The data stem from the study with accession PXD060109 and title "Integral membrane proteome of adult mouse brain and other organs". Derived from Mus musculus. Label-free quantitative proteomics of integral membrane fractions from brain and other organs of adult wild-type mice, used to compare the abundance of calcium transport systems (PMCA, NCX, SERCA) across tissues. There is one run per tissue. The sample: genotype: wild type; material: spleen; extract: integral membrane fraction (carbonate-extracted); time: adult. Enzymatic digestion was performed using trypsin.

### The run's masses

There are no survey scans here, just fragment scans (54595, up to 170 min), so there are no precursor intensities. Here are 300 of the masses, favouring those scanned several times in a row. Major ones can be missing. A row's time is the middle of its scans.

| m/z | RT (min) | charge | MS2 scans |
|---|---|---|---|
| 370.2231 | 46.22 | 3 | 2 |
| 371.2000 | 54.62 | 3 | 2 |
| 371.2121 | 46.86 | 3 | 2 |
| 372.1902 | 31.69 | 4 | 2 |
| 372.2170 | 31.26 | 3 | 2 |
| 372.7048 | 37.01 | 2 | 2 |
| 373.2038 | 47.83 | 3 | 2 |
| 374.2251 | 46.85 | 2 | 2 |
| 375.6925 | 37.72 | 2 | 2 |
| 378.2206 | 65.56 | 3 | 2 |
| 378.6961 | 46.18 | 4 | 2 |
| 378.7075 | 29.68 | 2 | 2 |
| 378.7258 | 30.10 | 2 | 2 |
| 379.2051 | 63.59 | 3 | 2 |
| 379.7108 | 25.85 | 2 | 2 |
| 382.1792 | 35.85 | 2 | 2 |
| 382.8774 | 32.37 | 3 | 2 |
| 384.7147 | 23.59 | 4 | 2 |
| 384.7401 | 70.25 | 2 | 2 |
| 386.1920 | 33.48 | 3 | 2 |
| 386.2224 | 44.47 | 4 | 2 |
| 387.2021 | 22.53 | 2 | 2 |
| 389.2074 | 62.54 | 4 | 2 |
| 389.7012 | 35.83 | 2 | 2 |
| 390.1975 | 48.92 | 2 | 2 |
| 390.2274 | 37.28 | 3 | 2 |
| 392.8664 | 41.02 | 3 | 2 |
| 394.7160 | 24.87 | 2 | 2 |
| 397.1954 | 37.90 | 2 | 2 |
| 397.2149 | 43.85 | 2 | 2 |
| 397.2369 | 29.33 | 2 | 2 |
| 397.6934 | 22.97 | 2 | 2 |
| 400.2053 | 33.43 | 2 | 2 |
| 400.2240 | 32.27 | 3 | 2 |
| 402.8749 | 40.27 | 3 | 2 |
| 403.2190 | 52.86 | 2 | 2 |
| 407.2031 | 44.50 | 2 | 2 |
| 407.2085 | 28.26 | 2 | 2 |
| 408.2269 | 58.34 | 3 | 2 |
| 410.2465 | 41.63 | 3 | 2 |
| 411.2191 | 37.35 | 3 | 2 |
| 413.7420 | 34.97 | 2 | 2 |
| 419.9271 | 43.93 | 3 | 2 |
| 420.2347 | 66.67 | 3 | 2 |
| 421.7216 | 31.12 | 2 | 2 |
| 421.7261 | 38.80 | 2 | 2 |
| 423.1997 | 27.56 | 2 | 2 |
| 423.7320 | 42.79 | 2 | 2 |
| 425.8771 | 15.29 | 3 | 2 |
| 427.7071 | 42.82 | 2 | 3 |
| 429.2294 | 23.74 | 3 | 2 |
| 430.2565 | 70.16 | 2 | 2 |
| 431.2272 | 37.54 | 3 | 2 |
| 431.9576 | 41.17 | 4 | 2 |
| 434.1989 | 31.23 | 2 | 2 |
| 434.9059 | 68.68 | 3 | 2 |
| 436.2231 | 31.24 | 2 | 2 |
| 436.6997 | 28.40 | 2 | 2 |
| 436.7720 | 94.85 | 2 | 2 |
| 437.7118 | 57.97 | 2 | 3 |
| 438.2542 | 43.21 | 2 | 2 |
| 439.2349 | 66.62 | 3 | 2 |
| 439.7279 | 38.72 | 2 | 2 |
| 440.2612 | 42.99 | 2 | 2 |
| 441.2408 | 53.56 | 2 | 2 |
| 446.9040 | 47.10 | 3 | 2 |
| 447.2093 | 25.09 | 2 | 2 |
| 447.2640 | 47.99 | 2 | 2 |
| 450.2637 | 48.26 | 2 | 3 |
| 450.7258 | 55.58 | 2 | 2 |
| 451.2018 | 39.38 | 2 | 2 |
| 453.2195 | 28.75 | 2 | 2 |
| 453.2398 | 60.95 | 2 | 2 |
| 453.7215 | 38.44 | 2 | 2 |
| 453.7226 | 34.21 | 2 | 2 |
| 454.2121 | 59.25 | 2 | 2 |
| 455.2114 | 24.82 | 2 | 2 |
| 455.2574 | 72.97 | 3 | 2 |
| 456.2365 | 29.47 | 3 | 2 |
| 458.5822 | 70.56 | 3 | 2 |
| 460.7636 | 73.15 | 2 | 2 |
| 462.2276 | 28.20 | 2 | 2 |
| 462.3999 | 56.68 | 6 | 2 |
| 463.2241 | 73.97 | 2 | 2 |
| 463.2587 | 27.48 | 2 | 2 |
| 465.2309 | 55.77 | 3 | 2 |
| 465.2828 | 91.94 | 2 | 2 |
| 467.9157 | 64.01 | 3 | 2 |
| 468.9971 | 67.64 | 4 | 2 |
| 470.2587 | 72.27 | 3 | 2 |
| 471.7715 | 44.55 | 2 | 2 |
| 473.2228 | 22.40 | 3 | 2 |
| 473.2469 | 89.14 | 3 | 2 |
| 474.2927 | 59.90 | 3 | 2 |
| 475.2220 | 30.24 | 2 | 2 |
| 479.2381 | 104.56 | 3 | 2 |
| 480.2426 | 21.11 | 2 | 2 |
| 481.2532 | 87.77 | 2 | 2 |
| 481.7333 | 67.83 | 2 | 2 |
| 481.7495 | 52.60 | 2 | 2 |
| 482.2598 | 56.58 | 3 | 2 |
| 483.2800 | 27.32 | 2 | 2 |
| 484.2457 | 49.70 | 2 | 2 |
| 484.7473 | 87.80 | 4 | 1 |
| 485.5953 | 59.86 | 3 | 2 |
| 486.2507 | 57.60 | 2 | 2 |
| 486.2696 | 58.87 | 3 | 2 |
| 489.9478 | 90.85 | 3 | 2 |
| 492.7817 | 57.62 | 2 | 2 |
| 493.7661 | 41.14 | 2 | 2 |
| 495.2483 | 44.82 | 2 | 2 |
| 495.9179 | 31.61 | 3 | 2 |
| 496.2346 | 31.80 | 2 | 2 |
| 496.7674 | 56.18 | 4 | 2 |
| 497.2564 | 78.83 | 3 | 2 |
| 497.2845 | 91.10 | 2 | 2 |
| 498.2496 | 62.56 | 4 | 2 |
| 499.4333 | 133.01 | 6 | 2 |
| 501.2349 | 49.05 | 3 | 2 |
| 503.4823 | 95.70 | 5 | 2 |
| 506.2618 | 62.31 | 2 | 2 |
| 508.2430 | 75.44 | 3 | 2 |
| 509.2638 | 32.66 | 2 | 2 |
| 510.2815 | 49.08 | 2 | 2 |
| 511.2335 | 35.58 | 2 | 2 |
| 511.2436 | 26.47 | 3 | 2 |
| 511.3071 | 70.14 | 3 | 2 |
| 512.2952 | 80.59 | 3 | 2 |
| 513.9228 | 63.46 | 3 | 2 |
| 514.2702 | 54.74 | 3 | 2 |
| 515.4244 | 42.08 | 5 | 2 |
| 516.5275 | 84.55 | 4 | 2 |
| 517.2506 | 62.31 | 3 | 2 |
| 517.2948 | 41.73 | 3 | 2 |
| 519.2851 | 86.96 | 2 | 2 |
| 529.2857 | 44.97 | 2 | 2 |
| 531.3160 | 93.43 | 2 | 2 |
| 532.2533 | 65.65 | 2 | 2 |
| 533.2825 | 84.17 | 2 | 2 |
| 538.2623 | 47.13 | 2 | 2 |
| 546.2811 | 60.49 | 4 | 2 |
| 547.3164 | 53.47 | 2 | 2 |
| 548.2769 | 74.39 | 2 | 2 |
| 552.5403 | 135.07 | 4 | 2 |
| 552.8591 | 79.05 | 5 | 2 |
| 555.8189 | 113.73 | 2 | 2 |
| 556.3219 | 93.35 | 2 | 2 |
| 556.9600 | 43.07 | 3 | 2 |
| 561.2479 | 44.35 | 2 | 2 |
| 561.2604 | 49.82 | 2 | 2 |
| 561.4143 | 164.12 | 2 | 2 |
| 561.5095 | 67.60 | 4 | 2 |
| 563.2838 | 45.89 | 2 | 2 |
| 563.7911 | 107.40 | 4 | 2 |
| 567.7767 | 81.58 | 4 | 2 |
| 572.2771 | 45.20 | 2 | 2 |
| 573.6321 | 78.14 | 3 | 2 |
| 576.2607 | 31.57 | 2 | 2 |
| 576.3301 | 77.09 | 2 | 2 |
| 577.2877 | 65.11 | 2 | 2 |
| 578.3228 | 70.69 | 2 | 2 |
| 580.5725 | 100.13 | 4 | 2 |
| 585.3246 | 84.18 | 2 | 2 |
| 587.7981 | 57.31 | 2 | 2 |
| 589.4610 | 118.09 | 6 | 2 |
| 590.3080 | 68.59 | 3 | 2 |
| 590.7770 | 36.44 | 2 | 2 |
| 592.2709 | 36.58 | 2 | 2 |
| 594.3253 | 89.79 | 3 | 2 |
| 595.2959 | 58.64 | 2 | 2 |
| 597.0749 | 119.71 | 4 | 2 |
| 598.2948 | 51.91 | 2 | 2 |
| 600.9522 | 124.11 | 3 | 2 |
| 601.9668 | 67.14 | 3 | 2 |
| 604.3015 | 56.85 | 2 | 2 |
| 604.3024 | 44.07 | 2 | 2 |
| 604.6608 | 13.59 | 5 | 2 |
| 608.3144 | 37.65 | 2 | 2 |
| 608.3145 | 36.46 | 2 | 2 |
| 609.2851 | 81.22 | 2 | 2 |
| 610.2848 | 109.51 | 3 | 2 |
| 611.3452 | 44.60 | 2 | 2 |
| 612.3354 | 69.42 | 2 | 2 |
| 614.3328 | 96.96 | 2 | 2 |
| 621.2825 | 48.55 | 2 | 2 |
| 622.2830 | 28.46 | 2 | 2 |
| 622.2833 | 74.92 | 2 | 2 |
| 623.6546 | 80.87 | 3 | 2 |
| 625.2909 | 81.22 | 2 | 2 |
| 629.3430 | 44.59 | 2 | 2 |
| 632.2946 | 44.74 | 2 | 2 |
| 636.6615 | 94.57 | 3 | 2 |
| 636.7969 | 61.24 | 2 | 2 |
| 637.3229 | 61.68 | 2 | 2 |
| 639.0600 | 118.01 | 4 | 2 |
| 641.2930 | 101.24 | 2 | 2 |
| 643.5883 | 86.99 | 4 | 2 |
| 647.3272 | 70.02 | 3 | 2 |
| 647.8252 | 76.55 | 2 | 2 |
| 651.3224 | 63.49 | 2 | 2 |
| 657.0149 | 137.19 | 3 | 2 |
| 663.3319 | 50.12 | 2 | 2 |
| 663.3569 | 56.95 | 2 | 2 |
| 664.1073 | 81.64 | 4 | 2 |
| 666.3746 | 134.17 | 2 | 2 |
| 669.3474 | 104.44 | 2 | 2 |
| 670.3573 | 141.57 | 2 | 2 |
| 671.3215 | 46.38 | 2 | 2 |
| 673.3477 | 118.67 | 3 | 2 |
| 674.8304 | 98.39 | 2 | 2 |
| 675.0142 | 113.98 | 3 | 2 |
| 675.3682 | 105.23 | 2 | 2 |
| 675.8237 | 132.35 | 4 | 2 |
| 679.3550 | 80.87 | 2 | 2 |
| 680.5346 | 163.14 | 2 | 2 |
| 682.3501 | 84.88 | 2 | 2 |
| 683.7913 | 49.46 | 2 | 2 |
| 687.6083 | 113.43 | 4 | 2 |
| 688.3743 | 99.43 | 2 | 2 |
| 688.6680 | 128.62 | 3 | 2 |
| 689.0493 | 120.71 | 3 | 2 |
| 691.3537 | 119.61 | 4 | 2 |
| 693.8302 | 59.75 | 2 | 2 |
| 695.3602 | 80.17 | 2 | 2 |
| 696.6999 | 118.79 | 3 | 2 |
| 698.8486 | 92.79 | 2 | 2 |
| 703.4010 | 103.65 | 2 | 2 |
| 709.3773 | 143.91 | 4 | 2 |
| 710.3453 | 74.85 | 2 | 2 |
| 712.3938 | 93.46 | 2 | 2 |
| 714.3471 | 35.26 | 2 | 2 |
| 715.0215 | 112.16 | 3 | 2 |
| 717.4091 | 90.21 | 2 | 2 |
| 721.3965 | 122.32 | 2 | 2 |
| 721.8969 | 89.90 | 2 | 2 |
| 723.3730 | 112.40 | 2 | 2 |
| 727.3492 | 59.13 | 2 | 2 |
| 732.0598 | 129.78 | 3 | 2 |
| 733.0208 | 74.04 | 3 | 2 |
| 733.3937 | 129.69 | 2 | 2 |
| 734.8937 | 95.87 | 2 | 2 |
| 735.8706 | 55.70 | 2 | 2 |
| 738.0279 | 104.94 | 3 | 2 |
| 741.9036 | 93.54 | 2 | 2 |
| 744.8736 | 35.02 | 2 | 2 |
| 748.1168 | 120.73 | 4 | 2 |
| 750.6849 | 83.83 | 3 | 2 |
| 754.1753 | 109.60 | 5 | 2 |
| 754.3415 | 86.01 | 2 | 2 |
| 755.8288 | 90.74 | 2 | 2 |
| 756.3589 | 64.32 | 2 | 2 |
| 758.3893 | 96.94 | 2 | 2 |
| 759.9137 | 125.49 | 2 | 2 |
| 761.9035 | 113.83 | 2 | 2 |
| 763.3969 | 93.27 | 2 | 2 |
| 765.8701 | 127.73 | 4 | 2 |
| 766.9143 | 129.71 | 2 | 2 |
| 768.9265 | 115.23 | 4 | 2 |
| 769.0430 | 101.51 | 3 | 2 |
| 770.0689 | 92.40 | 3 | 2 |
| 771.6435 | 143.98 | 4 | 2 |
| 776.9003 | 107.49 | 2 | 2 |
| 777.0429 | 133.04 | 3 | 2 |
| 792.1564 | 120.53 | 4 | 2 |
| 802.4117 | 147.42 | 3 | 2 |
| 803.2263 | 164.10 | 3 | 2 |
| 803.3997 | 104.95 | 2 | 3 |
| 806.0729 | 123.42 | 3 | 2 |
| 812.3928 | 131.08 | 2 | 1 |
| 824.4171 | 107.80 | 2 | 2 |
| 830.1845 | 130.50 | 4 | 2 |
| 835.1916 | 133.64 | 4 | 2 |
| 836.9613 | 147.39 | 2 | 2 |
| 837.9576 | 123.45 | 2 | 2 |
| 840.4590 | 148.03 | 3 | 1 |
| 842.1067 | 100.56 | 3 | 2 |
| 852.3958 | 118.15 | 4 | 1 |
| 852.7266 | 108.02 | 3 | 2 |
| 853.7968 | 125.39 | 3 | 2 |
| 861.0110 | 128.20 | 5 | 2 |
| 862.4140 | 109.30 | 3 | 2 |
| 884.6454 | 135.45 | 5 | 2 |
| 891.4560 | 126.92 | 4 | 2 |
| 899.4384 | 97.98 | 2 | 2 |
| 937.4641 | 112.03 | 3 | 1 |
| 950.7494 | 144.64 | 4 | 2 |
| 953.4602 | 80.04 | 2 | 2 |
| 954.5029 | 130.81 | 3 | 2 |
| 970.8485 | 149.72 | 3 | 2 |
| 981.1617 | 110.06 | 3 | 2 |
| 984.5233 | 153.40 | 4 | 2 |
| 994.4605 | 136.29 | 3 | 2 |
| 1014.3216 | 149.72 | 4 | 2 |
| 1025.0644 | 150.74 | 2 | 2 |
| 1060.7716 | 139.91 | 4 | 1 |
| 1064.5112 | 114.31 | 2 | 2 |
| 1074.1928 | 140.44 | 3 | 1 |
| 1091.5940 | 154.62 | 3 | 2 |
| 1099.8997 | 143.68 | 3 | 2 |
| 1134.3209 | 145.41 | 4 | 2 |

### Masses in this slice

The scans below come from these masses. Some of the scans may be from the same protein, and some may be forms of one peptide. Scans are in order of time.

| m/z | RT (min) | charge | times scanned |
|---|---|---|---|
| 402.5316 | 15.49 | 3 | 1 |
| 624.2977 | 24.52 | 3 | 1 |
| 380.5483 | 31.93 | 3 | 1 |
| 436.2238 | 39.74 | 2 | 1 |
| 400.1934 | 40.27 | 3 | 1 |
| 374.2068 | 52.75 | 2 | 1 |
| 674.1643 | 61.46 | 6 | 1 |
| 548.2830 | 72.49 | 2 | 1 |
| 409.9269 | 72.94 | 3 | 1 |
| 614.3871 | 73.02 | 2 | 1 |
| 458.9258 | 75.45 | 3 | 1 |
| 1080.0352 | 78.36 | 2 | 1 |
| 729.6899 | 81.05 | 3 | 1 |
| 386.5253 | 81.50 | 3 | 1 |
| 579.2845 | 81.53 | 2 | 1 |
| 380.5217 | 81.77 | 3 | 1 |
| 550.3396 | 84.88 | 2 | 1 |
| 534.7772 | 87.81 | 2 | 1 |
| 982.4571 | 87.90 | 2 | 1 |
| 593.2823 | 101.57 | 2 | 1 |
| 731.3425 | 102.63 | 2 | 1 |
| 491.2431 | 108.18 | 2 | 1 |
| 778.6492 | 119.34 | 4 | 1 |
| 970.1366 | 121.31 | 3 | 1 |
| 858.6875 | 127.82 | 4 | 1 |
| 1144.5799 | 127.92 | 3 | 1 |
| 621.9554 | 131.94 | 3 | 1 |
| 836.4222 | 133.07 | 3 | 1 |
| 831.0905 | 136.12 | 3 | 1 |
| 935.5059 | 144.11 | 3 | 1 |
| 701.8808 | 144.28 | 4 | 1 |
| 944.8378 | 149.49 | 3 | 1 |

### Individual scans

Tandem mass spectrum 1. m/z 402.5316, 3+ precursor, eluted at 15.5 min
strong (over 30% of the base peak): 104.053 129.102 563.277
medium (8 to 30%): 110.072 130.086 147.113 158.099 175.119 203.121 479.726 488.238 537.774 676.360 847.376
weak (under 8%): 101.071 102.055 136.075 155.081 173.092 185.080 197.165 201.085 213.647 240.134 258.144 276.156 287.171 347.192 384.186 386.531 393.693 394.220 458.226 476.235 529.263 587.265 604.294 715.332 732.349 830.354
Best candidate: MVKDQQEAEK, probability 0.99
Peak identities:
101.07,Q immonium
102.06,E immonium
104.05,M immonium
129.10,y1-H2O
130.09,y1-NH3
147.11,y1
173.09,int(EA-CO)
201.09,int(EA)
203.12,a2
258.14,y2-H2O
276.16,y2
347.19,y3
458.23,y4-H2O
476.24,y4
479.73,y8-NH3(2+)
488.24,y8(2+)
529.26,y9-NH3(2+)
537.77,y9(2+)
587.27,y5-NH3
604.29,y5
715.33,y6-NH3
732.35,y6
830.35,y7-NH3
847.38,y7

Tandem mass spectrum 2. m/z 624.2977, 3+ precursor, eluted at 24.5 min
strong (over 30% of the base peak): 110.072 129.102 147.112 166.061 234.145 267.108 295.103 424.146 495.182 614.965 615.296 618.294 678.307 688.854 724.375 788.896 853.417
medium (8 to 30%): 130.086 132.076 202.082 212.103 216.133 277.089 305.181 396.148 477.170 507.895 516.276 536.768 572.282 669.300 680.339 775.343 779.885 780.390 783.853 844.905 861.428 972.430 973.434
Best candidate: (fo)-HEEAPGHRPTTNPNASK, probability 0.90
Peak identities:
110.07,H immonium
129.10,y1-H2O
130.09,y1-NH3
147.11,y1
166.06,b1
212.10,int(NP)
216.13,y2-H2O
234.15,y2
267.11,a2
277.09,b2-H2O
295.10,b2
305.18,y3
396.15,a3
424.15,b3
477.17,b4-H2O
495.18,b4
516.28,y5
618.29,precursor-H2O(3+)
669.30,b12-H2O(2+)
678.31,b12(2+)
680.34,y13-NH3(2+)
688.85,y13(2+)
724.38,y14(2+)
775.34,b14-NH3(2+)
779.89,y15-H2O(2+)
780.39,y15-H2O(2+) isotope
783.85,b14(2+)
788.90,y15(2+)
844.91,y16-NH3(2+)
853.42,y16(2+)

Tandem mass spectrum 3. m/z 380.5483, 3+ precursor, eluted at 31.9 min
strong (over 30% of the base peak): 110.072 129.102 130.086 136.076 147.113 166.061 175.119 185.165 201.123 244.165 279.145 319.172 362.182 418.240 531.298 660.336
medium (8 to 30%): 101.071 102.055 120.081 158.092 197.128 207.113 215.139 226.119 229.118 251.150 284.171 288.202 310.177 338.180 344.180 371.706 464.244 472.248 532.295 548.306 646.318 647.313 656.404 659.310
Best candidate: VIGAGK(cam)SWHK, probability 0.65
Peak identities:
110.07,H immonium
129.10,y1-H2O
130.09,y1-NH3
147.11,y1
185.17,a2
279.15,y4(2+)
284.17,y2
371.71,y5(2+)
464.24,y8(2+)

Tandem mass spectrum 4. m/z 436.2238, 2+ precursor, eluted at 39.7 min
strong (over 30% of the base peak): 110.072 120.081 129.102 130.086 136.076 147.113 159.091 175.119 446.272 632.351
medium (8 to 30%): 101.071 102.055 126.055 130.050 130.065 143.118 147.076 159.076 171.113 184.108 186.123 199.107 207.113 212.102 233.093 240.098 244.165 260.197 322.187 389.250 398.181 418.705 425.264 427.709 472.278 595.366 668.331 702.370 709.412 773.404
Best candidate: (fo)-PNWGGGKK, probability 0.90
Peak identities:
126.06,b1
129.10,y1-H2O
130.09,y1-NH3
147.11,y1
159.09,W immonium
212.10,a2
240.10,b2
389.25,y4
398.18,a3
427.71,precursor-NH3(2+)
446.27,y5
632.35,y6

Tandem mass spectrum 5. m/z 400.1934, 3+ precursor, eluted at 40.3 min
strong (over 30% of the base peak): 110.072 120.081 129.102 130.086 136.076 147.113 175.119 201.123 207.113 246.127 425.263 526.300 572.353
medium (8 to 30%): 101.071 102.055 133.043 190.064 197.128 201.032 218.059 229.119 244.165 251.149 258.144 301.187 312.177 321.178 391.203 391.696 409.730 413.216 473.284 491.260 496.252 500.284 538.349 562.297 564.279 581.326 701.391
Best candidate: GC(cam)YAK(cam)NFGPK, probability 0.75
Peak identities:
120.08,F immonium
129.10,y1-H2O
130.09,y1-NH3
133.04,C(cam) immonium
136.08,Y immonium
147.11,y1
190.06,a2
218.06,b2
244.17,y2
301.19,y3
409.73,y7(2+)
491.26,y8(2+)
562.30,y5

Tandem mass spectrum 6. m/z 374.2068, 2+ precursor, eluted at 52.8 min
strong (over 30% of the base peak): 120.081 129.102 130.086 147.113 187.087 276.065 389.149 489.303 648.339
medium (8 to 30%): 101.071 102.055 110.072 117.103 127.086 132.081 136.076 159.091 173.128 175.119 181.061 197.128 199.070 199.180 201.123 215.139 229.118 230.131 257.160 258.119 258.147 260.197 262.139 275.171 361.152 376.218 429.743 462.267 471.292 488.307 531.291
Best candidate: EAMGVLK, probability 0.45; alternatively VEAMAVK, probability 0.05
Peak identities for the first candidate:
102.06,a1
129.10,y1-H2O
130.09,y1-NH3
147.11,y1
260.20,y2
361.15,a4
389.15,b4

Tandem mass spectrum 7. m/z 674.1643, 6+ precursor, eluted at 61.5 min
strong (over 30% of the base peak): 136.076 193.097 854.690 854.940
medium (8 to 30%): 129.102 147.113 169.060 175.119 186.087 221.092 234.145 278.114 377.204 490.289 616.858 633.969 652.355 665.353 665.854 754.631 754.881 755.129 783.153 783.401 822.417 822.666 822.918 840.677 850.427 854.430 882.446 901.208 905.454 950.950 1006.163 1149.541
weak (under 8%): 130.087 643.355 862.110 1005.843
Best candidate: GYGYGQGAGTLSTDKGESLGIK(cam)HEEAPGHRPTTNPNASK, probability 0.05; alternatively GYGYGQGAGTLSTDK(cam)GESLGIKHEEAPGHRPTTNPNASK, probability 0.05; alternatively GYGYGQGAGTLSTDKGESLGIKH(cam)EEAPGHRPTTNPNASK, probability 0.05; alternatively GYGYGQGAGTLSTDKGESLGIKHEEAPGH(cam)RPTTNPNASK, probability 0.05
Peak identities for the first candidate:
129.10,y1-H2O
130.09,y1-NH3
136.08,Y immonium
147.11,y1
186.09,int(GAG)
193.10,a2
221.09,b2
234.15,y2
278.11,b3
1005.84,y28(3+)

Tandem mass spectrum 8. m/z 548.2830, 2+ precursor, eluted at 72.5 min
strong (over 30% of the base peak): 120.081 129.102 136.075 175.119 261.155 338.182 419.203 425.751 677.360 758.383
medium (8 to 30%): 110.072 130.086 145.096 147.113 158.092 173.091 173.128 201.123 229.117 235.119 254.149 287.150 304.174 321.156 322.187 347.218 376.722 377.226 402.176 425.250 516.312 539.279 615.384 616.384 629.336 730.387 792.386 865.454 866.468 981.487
Best candidate: FRDPLEYR, probability 0.99
Peak identities:
120.08,F immonium
136.08,Y immonium
158.09,y1-NH3
175.12,y1
287.15,b2-NH3
304.17,b2
321.16,y2-NH3
338.18,y2
402.18,b3-NH3
419.20,b3
539.28,precursor-H2O(2+)
629.34,b5
677.36,y5
730.39,a6
758.38,b6
792.39,y6

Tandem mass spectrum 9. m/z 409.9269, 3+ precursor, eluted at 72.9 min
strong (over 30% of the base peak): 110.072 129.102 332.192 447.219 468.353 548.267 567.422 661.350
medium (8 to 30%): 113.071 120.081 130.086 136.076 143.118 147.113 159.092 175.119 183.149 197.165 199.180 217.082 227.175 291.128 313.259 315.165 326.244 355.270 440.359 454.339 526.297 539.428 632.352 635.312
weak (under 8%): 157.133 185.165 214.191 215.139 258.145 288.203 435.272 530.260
Best candidate: KILIVITDGQK, probability 0.99
Peak identities:
129.10,y1-H2O
130.09,y1-NH3
147.11,y1
199.18,int(IL-CO)
214.19,a2
215.14,int(IT)
217.08,int(TD)
227.18,int(IL)
258.15,y2-NH3
315.17,y3-NH3
326.24,int(LIV)
332.19,y3
355.27,b3
440.36,a4
447.22,y4
468.35,b4
530.26,y5-H2O
539.43,a5
548.27,y5
567.42,b5
661.35,y6

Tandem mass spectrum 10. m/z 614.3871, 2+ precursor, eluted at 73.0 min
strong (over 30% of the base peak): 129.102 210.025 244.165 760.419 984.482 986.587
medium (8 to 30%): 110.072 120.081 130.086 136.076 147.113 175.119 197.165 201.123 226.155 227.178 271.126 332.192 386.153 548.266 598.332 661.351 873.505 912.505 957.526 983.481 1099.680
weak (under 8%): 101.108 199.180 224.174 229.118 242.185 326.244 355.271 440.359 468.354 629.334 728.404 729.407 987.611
The same neutral mass as scan 9, in a different charge state and at about the same time. Recurring here: that scan's b3, b4, y1, y3, y5 and y6.
Best candidate: KILIVITDGQK, probability 0.99
Peak identities:
101.11,a1
129.10,y1-H2O
130.09,y1-NH3
147.11,y1
224.17,b2-H2O
242.19,b2
326.24,int(LIV)
332.19,y3
355.27,b3
440.36,a4
468.35,b4
548.27,y5
661.35,y6
760.42,y7
873.51,y8
986.59,y9
1099.68,y10

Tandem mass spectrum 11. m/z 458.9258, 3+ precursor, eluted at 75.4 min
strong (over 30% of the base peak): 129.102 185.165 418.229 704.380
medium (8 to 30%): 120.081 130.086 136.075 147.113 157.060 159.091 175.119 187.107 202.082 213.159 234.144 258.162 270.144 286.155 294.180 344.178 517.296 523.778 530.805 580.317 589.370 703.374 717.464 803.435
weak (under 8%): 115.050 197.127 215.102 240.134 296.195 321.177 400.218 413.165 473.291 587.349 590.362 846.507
Best candidate: SNLDVEKPVVFK, probability 0.99
Peak identities:
120.08,F immonium
129.10,y1-H2O
130.09,y1-NH3
147.11,y1
197.13,y3(2+)
202.08,b2
294.18,y2
296.20,int(PVV)
413.17,b4-NH3
473.29,y8(2+)
530.81,y9(2+)
587.35,y10(2+)
589.37,y5
717.46,y6
846.51,y7

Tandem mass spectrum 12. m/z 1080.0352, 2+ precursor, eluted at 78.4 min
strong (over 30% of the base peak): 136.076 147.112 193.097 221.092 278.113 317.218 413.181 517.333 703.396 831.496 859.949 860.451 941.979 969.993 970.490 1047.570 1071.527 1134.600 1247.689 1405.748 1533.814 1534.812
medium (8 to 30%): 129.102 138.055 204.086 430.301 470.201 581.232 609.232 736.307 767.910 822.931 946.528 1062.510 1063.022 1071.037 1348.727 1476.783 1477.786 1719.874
Best candidate: GYGYGQGAGTLSTDKGESLGIK, probability 0.99
Peak identities:
129.10,y1-H2O
136.08,Y immonium
147.11,y1
193.10,a2
221.09,b2
278.11,b3
317.22,y3
430.30,y4
517.33,y5
609.23,b6-NH3
703.40,y7
736.31,b8-H2O
822.93,y17-NH3(2+)
831.50,y8
859.95,y18(2+)
860.45,y18(2+) isotope
946.53,y9
969.99,y20(2+)
970.49,y20(2+) isotope
1047.57,y10
1071.04,precursor-H2O(2+)
1071.53,precursor-NH3(2+)
1134.60,y11
1247.69,y12
1348.73,y13
1405.75,y14
1476.78,y15
1477.79,y15 isotope
1533.81,y16
1534.81,y16 isotope

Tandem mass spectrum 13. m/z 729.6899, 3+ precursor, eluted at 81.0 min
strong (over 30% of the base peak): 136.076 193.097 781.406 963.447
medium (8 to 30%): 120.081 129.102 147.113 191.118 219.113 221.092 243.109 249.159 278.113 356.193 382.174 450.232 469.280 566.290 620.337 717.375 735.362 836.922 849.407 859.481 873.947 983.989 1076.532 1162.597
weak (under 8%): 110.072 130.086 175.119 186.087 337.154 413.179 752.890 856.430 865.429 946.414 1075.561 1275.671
Against scan 12, the neutral mass is about 27.99 Da heavier. Shared peaks include scan 12's b2, b3 and y1. Moved by the same mass, divided by the ion's charge: that scan's y8 to 859.48, y10 to 1075.56, y11 to 1162.60, y12 to 1275.67, y18(2+) to 873.95.
Best candidate: GYGYGQGAGTLSTDKGES(fo)LGIK, probability 0.80
Peak identities:
129.10,y1-H2O
130.09,y1-NH3
136.08,Y immonium
147.11,y1
186.09,int(GQ)
193.10,a2
221.09,b2
243.11,int(GQG)
278.11,b3
717.38,y14(2+)
752.89,y15(2+)
781.41,y16(2+)
836.92,y17-NH3(2+)
859.48,y8
865.43,y18-NH3(2+)
873.95,y18(2+)
983.99,y20(2+)
1075.56,y10
1162.60,y11
1275.67,y12

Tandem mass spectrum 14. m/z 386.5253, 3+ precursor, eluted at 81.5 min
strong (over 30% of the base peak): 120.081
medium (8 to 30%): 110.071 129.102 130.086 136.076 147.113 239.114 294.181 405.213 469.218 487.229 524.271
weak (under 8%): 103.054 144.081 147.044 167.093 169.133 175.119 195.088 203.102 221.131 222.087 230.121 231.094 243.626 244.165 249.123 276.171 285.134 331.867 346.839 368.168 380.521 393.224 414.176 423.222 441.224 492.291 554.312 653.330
Best candidate: THFTFTEFK, probability 0.99
Peak identities:
110.07,H immonium
120.08,F immonium
129.10,y1-H2O
130.09,y1-NH3
147.11,y1
239.11,b2
249.12,int(FT)
276.17,y2-H2O
285.13,int(HF)
294.18,y2
368.17,b3-H2O
380.52,precursor-H2O(3+)
405.21,y3-H2O
423.22,y3
469.22,b4-H2O
487.23,b4
524.27,y4
653.33,y5-H2O

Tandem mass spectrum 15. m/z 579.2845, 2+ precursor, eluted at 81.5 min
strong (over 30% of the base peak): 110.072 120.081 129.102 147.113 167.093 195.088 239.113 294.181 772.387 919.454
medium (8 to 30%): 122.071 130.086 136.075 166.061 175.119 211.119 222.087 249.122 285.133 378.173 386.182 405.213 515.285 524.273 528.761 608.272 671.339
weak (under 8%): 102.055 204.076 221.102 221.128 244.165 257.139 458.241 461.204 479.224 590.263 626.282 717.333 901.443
The same neutral mass as scan 14, at another charge and at about the same time. Recurring here: scan 14's b2, y1, y2 and y4.
Best candidate: THFTFTEFK, probability 0.99
Peak identities:
102.06,E immonium
110.07,H immonium
120.08,F immonium
129.10,y1-H2O
130.09,y1-NH3
147.11,y1
211.12,a2
221.10,b2-H2O
221.13,int(FT-CO)
239.11,b2
249.12,int(FT)
257.14,int(HF-CO)
285.13,int(HF)
294.18,y2
386.18,b3
405.21,y3-H2O
524.27,y4
528.76,y8(2+)
671.34,y5
717.33,b6-H2O
772.39,y6
901.44,y7-H2O
919.45,y7

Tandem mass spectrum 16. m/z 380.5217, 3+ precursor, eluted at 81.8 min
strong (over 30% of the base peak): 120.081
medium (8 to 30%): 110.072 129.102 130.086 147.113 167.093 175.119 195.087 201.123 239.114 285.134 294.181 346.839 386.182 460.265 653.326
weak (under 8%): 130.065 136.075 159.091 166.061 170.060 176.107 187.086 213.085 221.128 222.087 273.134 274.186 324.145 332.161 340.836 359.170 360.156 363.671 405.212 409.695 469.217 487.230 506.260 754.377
Compared with scan 14, this peptide measures about 18.01 Da lighter. The peaks in common include scan 14's b2, b4, y1 and y2. Shifted by that mass: that scan's y4 to 506.26.
Best candidate: THFTFT(-h2o)EFK, probability 0.55; alternatively THFTFTE(-h2o)FK, probability 0.35
Peak identities for the first candidate:
110.07,H immonium
120.08,F immonium
129.10,y1-H2O
130.09,y1-NH3
147.11,y1
213.09,int(T(-h2o)E)
239.11,b2
285.13,int(HF)
294.18,y2
332.16,int(TFT(-h2o))
346.84,y8(3+)
359.17,b6(2+)
360.16,int(FT(-h2o)E)
386.18,b3
405.21,y3-H2O
469.22,b4-H2O
487.23,b4
506.26,y4
653.33,y5
754.38,y6

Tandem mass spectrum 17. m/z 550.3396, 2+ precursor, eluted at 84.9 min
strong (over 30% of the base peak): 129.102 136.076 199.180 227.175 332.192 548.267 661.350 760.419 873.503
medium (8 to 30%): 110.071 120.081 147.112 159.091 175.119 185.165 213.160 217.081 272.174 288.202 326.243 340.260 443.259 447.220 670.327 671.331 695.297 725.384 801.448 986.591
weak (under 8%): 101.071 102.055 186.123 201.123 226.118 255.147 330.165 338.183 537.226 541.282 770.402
Relative to scan 9, this peptide measures about 128.09 Da lighter. Recurring here: scan 9's y1, y3, y4, y5 and y6. Shifted by that mass: that scan's b3 to 227.18 (b2 here), b4 to 340.26 (b3 here).
Best candidate: ILIVITDGQK, probability 0.99
Peak identities:
101.07,Q immonium
129.10,y1-H2O
147.11,y1
185.17,int(IV-CO)
199.18,a2
213.16,int(IV)
217.08,int(TD)
227.18,b2
326.24,int(LIV)
330.17,int(ITD)
332.19,y3
340.26,b3
447.22,y4
548.27,y5
661.35,y6
760.42,y7
873.50,y8
986.59,y9

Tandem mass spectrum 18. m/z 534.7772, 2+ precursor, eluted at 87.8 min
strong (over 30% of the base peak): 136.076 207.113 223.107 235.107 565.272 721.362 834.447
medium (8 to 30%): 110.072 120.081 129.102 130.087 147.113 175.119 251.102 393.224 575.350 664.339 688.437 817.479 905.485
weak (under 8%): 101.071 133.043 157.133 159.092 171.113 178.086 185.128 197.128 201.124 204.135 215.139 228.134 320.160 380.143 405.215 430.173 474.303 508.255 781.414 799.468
Best candidate: YAIGVGDAFR, probability 0.99
Peak identities:
120.08,F immonium
136.08,Y immonium
157.13,int(AI-CO)
171.11,int(IG)
175.12,y1
185.13,int(AI)
207.11,a2
235.11,b2
393.22,y3
405.22,b4
508.26,y4
565.27,y5
664.34,y6
721.36,y7
834.45,y8
905.49,y9

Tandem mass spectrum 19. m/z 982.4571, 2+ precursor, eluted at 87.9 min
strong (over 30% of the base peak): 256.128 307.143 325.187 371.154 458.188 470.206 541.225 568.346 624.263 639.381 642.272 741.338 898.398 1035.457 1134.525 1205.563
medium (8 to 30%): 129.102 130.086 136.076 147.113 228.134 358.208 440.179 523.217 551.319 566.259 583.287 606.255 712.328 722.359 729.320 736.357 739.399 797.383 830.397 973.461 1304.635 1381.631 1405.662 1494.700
Best candidate: (fo)-NLDSTTVAVHGEEIYC(cam)K, probability 0.85
Peak identities:
129.10,y1-H2O
130.09,y1-NH3
136.08,Y immonium
147.11,y1
228.13,a2
256.13,b2
307.14,y2
371.15,b3
440.18,b4-H2O
458.19,b4
470.21,y3
541.23,b5-H2O
566.26,y4-NH3
583.29,y4
642.27,b6-H2O
712.33,y5
741.34,b7-H2O
797.38,y14(2+)
830.40,b8
898.40,y7
973.46,precursor-H2O(2+)
1035.46,y8
1134.53,y9
1205.56,y10
1304.64,y11
1381.63,b13
1405.66,y12
1494.70,b14

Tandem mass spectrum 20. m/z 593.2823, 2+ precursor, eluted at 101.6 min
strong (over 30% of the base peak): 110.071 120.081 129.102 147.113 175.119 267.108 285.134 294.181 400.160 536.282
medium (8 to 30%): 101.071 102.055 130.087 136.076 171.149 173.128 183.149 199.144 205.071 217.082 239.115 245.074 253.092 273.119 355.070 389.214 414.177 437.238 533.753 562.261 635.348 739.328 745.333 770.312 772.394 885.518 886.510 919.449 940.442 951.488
Compared with scan 15, this peptide measures about 28.00 Da heavier. The peaks in common include that scan's y1, y2, y6 and y7. Shifted by that mass: that scan's b2 to 267.11, b3 to 414.18.
Best candidate: (fo)-THFTFTEFK, probability 0.60; alternatively T(fo)HFTFTEFK, probability 0.25
Peak identities for the first candidate:
102.06,a1
110.07,H immonium
120.08,F immonium
129.10,y1-H2O
130.09,y1-NH3
147.11,y1
239.12,a2
267.11,b2
294.18,y2
414.18,b3
745.33,b6-H2O
772.39,y6
919.45,y7

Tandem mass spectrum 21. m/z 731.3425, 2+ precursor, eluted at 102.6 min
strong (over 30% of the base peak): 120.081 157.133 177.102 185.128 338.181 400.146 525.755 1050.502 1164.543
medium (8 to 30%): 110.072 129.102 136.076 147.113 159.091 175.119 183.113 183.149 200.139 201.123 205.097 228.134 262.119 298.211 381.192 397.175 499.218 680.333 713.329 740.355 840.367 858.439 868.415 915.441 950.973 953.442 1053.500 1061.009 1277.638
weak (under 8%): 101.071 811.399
Best candidate: GFGFGQGAGALVHS(fo)E, probability 0.85
Peak identities:
101.07,Q immonium
110.07,H immonium
120.08,F immonium
177.10,a2
205.10,b2
262.12,b3
400.15,y3
499.22,y4
740.36,y7
811.40,y8
868.42,y9
1053.50,y11

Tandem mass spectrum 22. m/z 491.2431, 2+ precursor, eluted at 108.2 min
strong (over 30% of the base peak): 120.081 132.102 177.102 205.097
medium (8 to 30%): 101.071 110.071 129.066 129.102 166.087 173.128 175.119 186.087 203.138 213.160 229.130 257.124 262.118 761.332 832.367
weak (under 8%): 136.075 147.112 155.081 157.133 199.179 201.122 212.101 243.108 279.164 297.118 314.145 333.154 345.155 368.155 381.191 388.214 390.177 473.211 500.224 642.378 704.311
Best candidate: GFGFGQGAGAL, probability 0.99
Peak identities:
101.07,Q immonium
120.08,F immonium
129.07,int(GA)
132.10,y1
177.10,a2
186.09,int(GQ)
203.14,y2
205.10,b2
243.11,int(GQG)
257.12,int(QGA)
262.12,b3
314.15,int(GQGA)
333.15,int(FGQ)
390.18,int(GFGQ)
704.31,b8-H2O
761.33,b9-H2O
832.37,b10-H2O

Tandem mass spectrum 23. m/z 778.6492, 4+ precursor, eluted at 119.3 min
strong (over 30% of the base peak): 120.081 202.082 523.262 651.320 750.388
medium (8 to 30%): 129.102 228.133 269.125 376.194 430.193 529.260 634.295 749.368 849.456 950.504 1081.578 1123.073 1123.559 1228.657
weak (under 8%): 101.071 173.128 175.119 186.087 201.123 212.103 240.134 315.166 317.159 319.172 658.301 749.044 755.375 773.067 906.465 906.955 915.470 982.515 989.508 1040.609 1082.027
Best candidate: SNLDVEKPVVFKEDAASFGQTVVQFGGSR, probability 0.99
Peak identities:
101.07,Q immonium
120.08,F immonium
173.13,int(TV-CO)
175.12,y1
186.09,int(GQ)
201.12,int(TV)
202.08,b2
228.13,int(NL)
315.17,b3
317.16,y6-H2O(2+)
319.17,y3
376.19,y4
430.19,b4
523.26,y5
529.26,b5
634.30,y6-NH3
651.32,y6
658.30,b6
750.39,y7
849.46,y8
906.47,b17-H2O(2+)
906.96,b17-NH3(2+)
915.47,b17(2+)
950.50,y9
982.52,b9
1081.58,b10
1123.56,b21-NH3(2+)
1228.66,b11

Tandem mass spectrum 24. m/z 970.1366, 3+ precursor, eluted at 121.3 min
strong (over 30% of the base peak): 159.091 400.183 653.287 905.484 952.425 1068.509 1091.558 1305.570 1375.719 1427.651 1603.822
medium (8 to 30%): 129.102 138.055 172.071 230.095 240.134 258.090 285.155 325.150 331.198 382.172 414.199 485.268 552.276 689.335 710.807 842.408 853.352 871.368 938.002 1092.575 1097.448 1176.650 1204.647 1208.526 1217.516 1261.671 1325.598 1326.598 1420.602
Best candidate: (pyro)-QRPIQGLEWIGNIDPSDSETHYNQK, probability 0.90
Peak identities:
129.10,y1-H2O
159.09,W immonium
172.07,int(GN)
285.16,int(IGN)
400.18,int(GNID)
552.28,y4
653.29,y11(2+)
689.34,y5
710.81,y12(2+)
905.48,b8
1091.56,b9
1176.65,a10
1204.65,b10
1208.53,y10
1261.67,b11
1305.57,y11
1375.72,b12
1420.60,y12
1603.82,b14

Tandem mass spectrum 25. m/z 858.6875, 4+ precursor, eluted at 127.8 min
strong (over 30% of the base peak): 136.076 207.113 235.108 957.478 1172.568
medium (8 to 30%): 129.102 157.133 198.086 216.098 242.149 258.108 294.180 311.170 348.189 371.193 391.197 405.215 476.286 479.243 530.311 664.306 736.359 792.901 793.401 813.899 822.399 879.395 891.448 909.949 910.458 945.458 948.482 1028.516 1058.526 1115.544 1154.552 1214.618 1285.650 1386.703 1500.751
Best candidate: YAIGVGDAFREPTALQELNTIGSAPSQDHVFK, probability 0.90
Peak identities:
129.10,y1-H2O
136.08,Y immonium
198.09,int(NT-H2O)
207.11,a2
216.10,int(NT)
235.11,b2
242.15,int(LQ)
258.11,int(QE)
294.18,y2
348.19,b3
371.19,int(LQE)
405.22,b4
479.24,y8(2+)
530.31,y4
664.31,int(PSQDHV)
909.95,b17(2+)
910.46,b17(2+) isotope
957.48,y8
1028.52,y9
1115.54,y10
1154.55,y11-H2O
1172.57,y11
1285.65,y12
1386.70,y13
1500.75,y14

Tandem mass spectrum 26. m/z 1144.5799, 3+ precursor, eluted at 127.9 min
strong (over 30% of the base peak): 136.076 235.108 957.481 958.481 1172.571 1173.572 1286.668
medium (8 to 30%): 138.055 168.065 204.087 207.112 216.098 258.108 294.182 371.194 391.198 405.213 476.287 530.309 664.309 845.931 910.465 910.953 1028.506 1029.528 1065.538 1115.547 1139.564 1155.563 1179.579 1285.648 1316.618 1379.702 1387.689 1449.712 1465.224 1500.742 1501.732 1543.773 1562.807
The same neutral mass as scan 25, at another charge and at about the same time. Shared peaks include that scan's b4, y2, y4, y8, y10, y11, y12 and y14.
Best candidate: YAIGVGDAFREPTALQELNTIGSAPSQDHVFK, probability 0.90
Peak identities:
136.08,Y immonium
207.11,a2
216.10,int(NT)
235.11,b2
258.11,int(QE)
294.18,y2
371.19,int(LQE)
405.21,b4
530.31,y4
664.31,int(PSQDHV)
957.48,y8
958.48,y8 isotope
1065.54,b20-NH3(2+)
1115.55,y10
1172.57,y11
1173.57,y11 isotope
1179.58,b11
1285.65,y12
1500.74,y14

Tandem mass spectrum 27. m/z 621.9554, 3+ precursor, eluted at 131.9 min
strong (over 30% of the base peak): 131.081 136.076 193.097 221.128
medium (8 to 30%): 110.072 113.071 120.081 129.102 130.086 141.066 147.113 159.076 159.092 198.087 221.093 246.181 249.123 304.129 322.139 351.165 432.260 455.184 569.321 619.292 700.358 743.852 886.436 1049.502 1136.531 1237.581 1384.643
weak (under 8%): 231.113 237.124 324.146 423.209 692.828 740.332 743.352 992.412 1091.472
Best candidate: ASGYTFTSYWMHWVK, probability 0.99
Peak identities:
110.07,H immonium
120.08,F immonium
129.10,y1-H2O
130.09,y1-NH3
131.08,a2
136.08,Y immonium
141.07,b2-H2O
147.11,y1
159.08,b2
159.09,W immonium
193.10,int(GY-CO)
198.09,b3-H2O
221.09,int(GY)
221.13,int(TF-CO)
231.11,int(TF-H2O)
246.18,y2
249.12,int(TF)
304.13,int(GYT-H2O)
322.14,int(GYT)
324.15,int(HW)
432.26,y3
455.18,int(WMH)
569.32,y4
619.29,y9(2+)
692.83,y10(2+)
700.36,y5
743.35,y11(2+)
743.85,y11(2+) isotope
886.44,y6
1049.50,y7
1136.53,y8
1237.58,y9
1384.64,y10

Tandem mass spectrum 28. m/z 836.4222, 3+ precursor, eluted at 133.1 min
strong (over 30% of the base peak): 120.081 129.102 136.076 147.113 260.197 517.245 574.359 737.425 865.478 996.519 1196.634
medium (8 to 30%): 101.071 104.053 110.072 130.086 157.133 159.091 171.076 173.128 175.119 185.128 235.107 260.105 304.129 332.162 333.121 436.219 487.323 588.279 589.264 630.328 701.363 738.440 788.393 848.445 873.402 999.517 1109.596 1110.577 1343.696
Best candidate: ALM(ox)GQLASTSTSFSLMQYSNILK, probability 0.99
Peak identities:
101.07,Q immonium
104.05,M immonium
120.08,F immonium
129.10,y1-H2O
130.09,y1-NH3
136.08,Y immonium
147.11,y1
157.13,a2
185.13,b2
235.11,int(SF)
260.11,int(MQ)
260.20,y2
332.16,b3
333.12,int(M(ox)GQ)
487.32,y4
517.25,b5
574.36,y5
630.33,b6
701.36,b7
737.43,y6
788.39,b8
848.45,y7-NH3
865.48,y7
996.52,y8
1109.60,y9
1196.63,y10
1343.70,y11

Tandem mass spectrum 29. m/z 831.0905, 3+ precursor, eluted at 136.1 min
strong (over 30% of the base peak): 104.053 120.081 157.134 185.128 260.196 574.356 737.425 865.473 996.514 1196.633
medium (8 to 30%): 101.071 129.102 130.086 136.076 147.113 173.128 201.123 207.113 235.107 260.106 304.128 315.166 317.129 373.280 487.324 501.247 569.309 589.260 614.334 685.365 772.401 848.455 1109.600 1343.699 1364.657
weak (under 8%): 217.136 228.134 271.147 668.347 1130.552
Compared with scan 28, this peptide measures about 16.00 Da lighter. Recurring here: that scan's y4, y5, y6, y7, y8, y9, y10 and y11. Moved by the same mass: scan 28's b5 to 501.25, b6 to 614.33, b7 to 685.37, b8 to 772.40.
Best candidate: ALMGQLASTSTSFSLMQYSNILK, probability 0.99
Peak identities:
101.07,Q immonium
104.05,M immonium
120.08,F immonium
129.10,y1-H2O
130.09,y1-NH3
136.08,Y immonium
147.11,y1
157.13,a2
173.13,int(SL-CO)
185.13,b2
201.12,int(SL)
207.11,int(SF-CO)
228.13,int(NI)
235.11,int(SF)
260.11,int(MQ)
260.20,y2
315.17,int(SNI)
317.13,int(MGQ)
373.28,y3
487.32,y4
501.25,b5
574.36,y5
614.33,b6
668.35,b7-NH3
685.37,b7
737.43,y6
772.40,b8
848.46,y7-NH3
865.47,y7
996.51,y8
1109.60,y9
1130.55,b12-H2O
1196.63,y10
1343.70,y11
1364.66,b14-H2O

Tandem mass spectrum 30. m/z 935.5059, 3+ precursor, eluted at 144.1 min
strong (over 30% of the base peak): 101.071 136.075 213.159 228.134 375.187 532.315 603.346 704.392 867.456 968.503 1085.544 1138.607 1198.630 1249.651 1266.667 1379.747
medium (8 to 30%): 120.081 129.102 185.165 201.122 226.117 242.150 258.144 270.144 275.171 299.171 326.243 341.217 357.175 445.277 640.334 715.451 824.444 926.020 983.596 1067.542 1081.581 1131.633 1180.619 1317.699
Best candidate: SSLSPQSLVDAIVQLQGLTYTASGIQK, probability 0.99
Peak identities:
101.07,Q immonium
129.10,y1-H2O
136.08,Y immonium
185.17,int(LV-CO)
201.12,int(SL)
213.16,int(LV)
226.12,int(PQ)
228.13,int(VQ)
242.15,int(QL)
258.14,y2-NH3
270.14,b3-H2O
275.17,y2
299.17,int(LQG)
341.22,int(IVQ)
357.18,b4-H2O
375.19,b4
445.28,y4
603.35,y6
704.39,y7
867.46,y8
968.50,y9
1067.54,b11-H2O
1081.58,y10
1085.54,b11
1138.61,y11
1180.62,b12-H2O
1198.63,b12
1249.65,y12-NH3
1266.67,y12
1379.75,y13

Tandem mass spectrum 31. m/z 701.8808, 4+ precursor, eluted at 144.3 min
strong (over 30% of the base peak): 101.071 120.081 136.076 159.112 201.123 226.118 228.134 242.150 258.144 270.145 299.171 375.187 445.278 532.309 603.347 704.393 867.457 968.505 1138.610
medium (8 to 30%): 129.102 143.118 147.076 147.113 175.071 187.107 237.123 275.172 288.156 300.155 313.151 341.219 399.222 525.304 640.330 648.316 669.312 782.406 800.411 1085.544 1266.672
The same neutral mass as scan 30, at another charge and at about the same time. Recurring here: that scan's y2, y4, y6, y7, y8, y9, y11 and y12.
Best candidate: SSLSPQSLVDAIVQLQGLTYTASGIQK, probability 0.99
Peak identities:
101.07,Q immonium
129.10,y1-H2O
136.08,Y immonium
147.08,a2
147.11,y1
175.07,b2
201.12,int(SL)
226.12,int(PQ)
228.13,int(VQ)
242.15,int(QL)
258.14,y2-NH3
270.15,b3-H2O
275.17,y2
288.16,b3
299.17,int(LQG)
300.16,int(DAI)
313.15,int(SPQ)
341.22,int(IVQ)
375.19,b4
399.22,int(LVDA)
445.28,y4
525.30,int(PQSLV)
532.31,y5
603.35,y6
640.33,int(PQSLVD)
704.39,y7
782.41,b8-H2O
800.41,b8
867.46,y8
968.51,y9
1085.54,b11
1138.61,y11
1266.67,y12

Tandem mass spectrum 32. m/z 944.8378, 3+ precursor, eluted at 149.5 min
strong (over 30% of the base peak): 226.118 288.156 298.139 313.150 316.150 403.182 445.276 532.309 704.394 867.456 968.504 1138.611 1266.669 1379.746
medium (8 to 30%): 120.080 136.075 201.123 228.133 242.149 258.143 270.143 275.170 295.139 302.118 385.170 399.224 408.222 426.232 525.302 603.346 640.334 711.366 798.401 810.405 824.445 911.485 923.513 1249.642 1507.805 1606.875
Against scan 30, this peptide measures about 28.00 Da heavier. The peaks in common include scan 30's y4, y6, y7, y8, y9, y11, y12 and y13. Moved by the same mass: that scan's b4 to 403.18.
Best candidate: (fo)-SSLSPQSLVDAIVQLQGLTYTASGIQK, probability 0.75; alternatively S(fo)SLSPQSLVDAIVQLQGLTYTASGIQK, probability 0.05; alternatively SS(fo)LSPQSLVDAIVQLQGLTYTASGIQK, probability 0.05
Peak identities for the first candidate:
136.08,Y immonium
201.12,int(SL)
226.12,int(PQ)
228.13,int(VQ)
242.15,int(QL)
258.14,y2-NH3
275.17,y2
288.16,a3
295.14,int(SPQ-H2O)
298.14,b3-H2O
313.15,int(SPQ)
316.15,b3
385.17,b4-H2O
399.22,int(LVDA)
403.18,b4
426.23,int(LSPQ)
445.28,y4
525.30,int(PQSLV)
532.31,y5
603.35,y6
640.33,int(PQSLVD)
704.39,y7
810.41,b8-H2O
867.46,y8
968.50,y9
1138.61,y11
1249.64,y12-NH3
1266.67,y12
1379.75,y13
1507.81,y14
1606.88,y15

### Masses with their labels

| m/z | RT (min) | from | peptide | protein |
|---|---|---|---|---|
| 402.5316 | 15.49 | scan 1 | MVKDQQEAEK | Dync1h1 |
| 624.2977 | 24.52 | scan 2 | (fo)-HEEAPGHRPTTNPNASK | Csrp1 |
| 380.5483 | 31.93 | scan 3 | VIGAGK(cam)SWHK (uncertain) | Csrp1, if the peptide is right |
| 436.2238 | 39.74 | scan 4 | (fo)-PNWGGGKK | Csrp1 |
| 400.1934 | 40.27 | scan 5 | GC(cam)YAK(cam)NFGPK (uncertain) | Csrp1 (or a close relative), if the peptide is right |
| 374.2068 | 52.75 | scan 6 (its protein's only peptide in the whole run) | EAMGVLK (only a guess) | Ccdc73, if the peptide is right (rests on one peptide) |
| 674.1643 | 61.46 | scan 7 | GYGYGQGAGTLSTDKGESLGIK(cam)HEEAPGHRPTTNPNASK (only a guess) | Csrp1, if the peptide is right |
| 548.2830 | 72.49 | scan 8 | FRDPLEYR | Itgad |
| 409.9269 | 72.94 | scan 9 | KILIVITDGQK | Itgad |
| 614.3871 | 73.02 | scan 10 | KILIVITDGQK | Itgad |
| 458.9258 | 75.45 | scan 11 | SNLDVEKPVVFK | Itgad |
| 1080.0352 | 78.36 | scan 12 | GYGYGQGAGTLSTDKGESLGIK | Csrp1 |
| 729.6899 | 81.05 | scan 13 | GYGYGQGAGTLSTDKGES(fo)LGIK (uncertain) | Csrp1, if the peptide is right |
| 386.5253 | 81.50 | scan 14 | THFTFTEFK | Itgad |
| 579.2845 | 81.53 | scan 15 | THFTFTEFK | Itgad |
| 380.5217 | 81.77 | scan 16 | THFTFT(-h2o)EFK (site uncertain) | Itgad |
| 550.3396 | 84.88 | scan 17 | ILIVITDGQK | Itgad |
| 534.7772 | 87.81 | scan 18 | YAIGVGDAFR | Itgad |
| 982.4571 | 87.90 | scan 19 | (fo)-NLDSTTVAVHGEEIYC(cam)K | Csrp1 |
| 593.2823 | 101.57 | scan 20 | (fo)-THFTFTEFK (site uncertain) | Itgad |
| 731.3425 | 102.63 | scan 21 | GFGFGQGAGALVHS(fo)E | Csrp1 |
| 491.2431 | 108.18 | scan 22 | GFGFGQGAGAL | Csrp1 |
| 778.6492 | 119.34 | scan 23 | SNLDVEKPVVFKEDAASFGQTVVQFGGSR | Itgad |
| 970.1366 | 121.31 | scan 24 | (pyro)-QRPIQGLEWIGNIDPSDSETHYNQK | a variant or close relative of Ighv1-72 |
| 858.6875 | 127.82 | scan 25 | YAIGVGDAFREPTALQELNTIGSAPSQDHVFK | Itgad |
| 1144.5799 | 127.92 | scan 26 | YAIGVGDAFREPTALQELNTIGSAPSQDHVFK | Itgad |
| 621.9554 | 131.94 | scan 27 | ASGYTFTSYWMHWVK | Ighv1-72 (or a close relative) |
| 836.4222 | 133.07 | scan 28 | ALM(ox)GQLASTSTSFSLMQYSNILK | Itgad |
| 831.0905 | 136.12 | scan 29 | ALMGQLASTSTSFSLMQYSNILK | Itgad |
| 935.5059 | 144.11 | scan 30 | SSLSPQSLVDAIVQLQGLTYTASGIQK | Itgad |
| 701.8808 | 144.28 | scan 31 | SSLSPQSLVDAIVQLQGLTYTASGIQK | Itgad |
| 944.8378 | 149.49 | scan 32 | (fo)-SSLSPQSLVDAIVQLQGLTYTASGIQK (site uncertain) | Itgad |

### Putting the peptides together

- Scans 2, 4, 12, 19, 21 and 22: 6 peptides of Cysteine and glycine-rich protein 1 (Csrp1, P97315). These scans cover residues 2-9, 43-59, 70-108 and 179-193 of its 193 residues. Scans 3, 5, 7 and 13 may belong here too.
- Scans 8, 9, 10, 11, 14, 15, 16, 17, 18, 20, 23, 25, 26, 28, 29, 30, 31 and 32: 10 peptides of Integrin alpha-D (Itgad, Q3V0T4). These scans cover residues 27-55, 184-242, 260-278 and 292-323 of its 1168 residues.
- Scans 24 and 27: 2 peptides of Ig heavy chain V region 1-72 (Ighv1-72, P06328) or of its close relatives.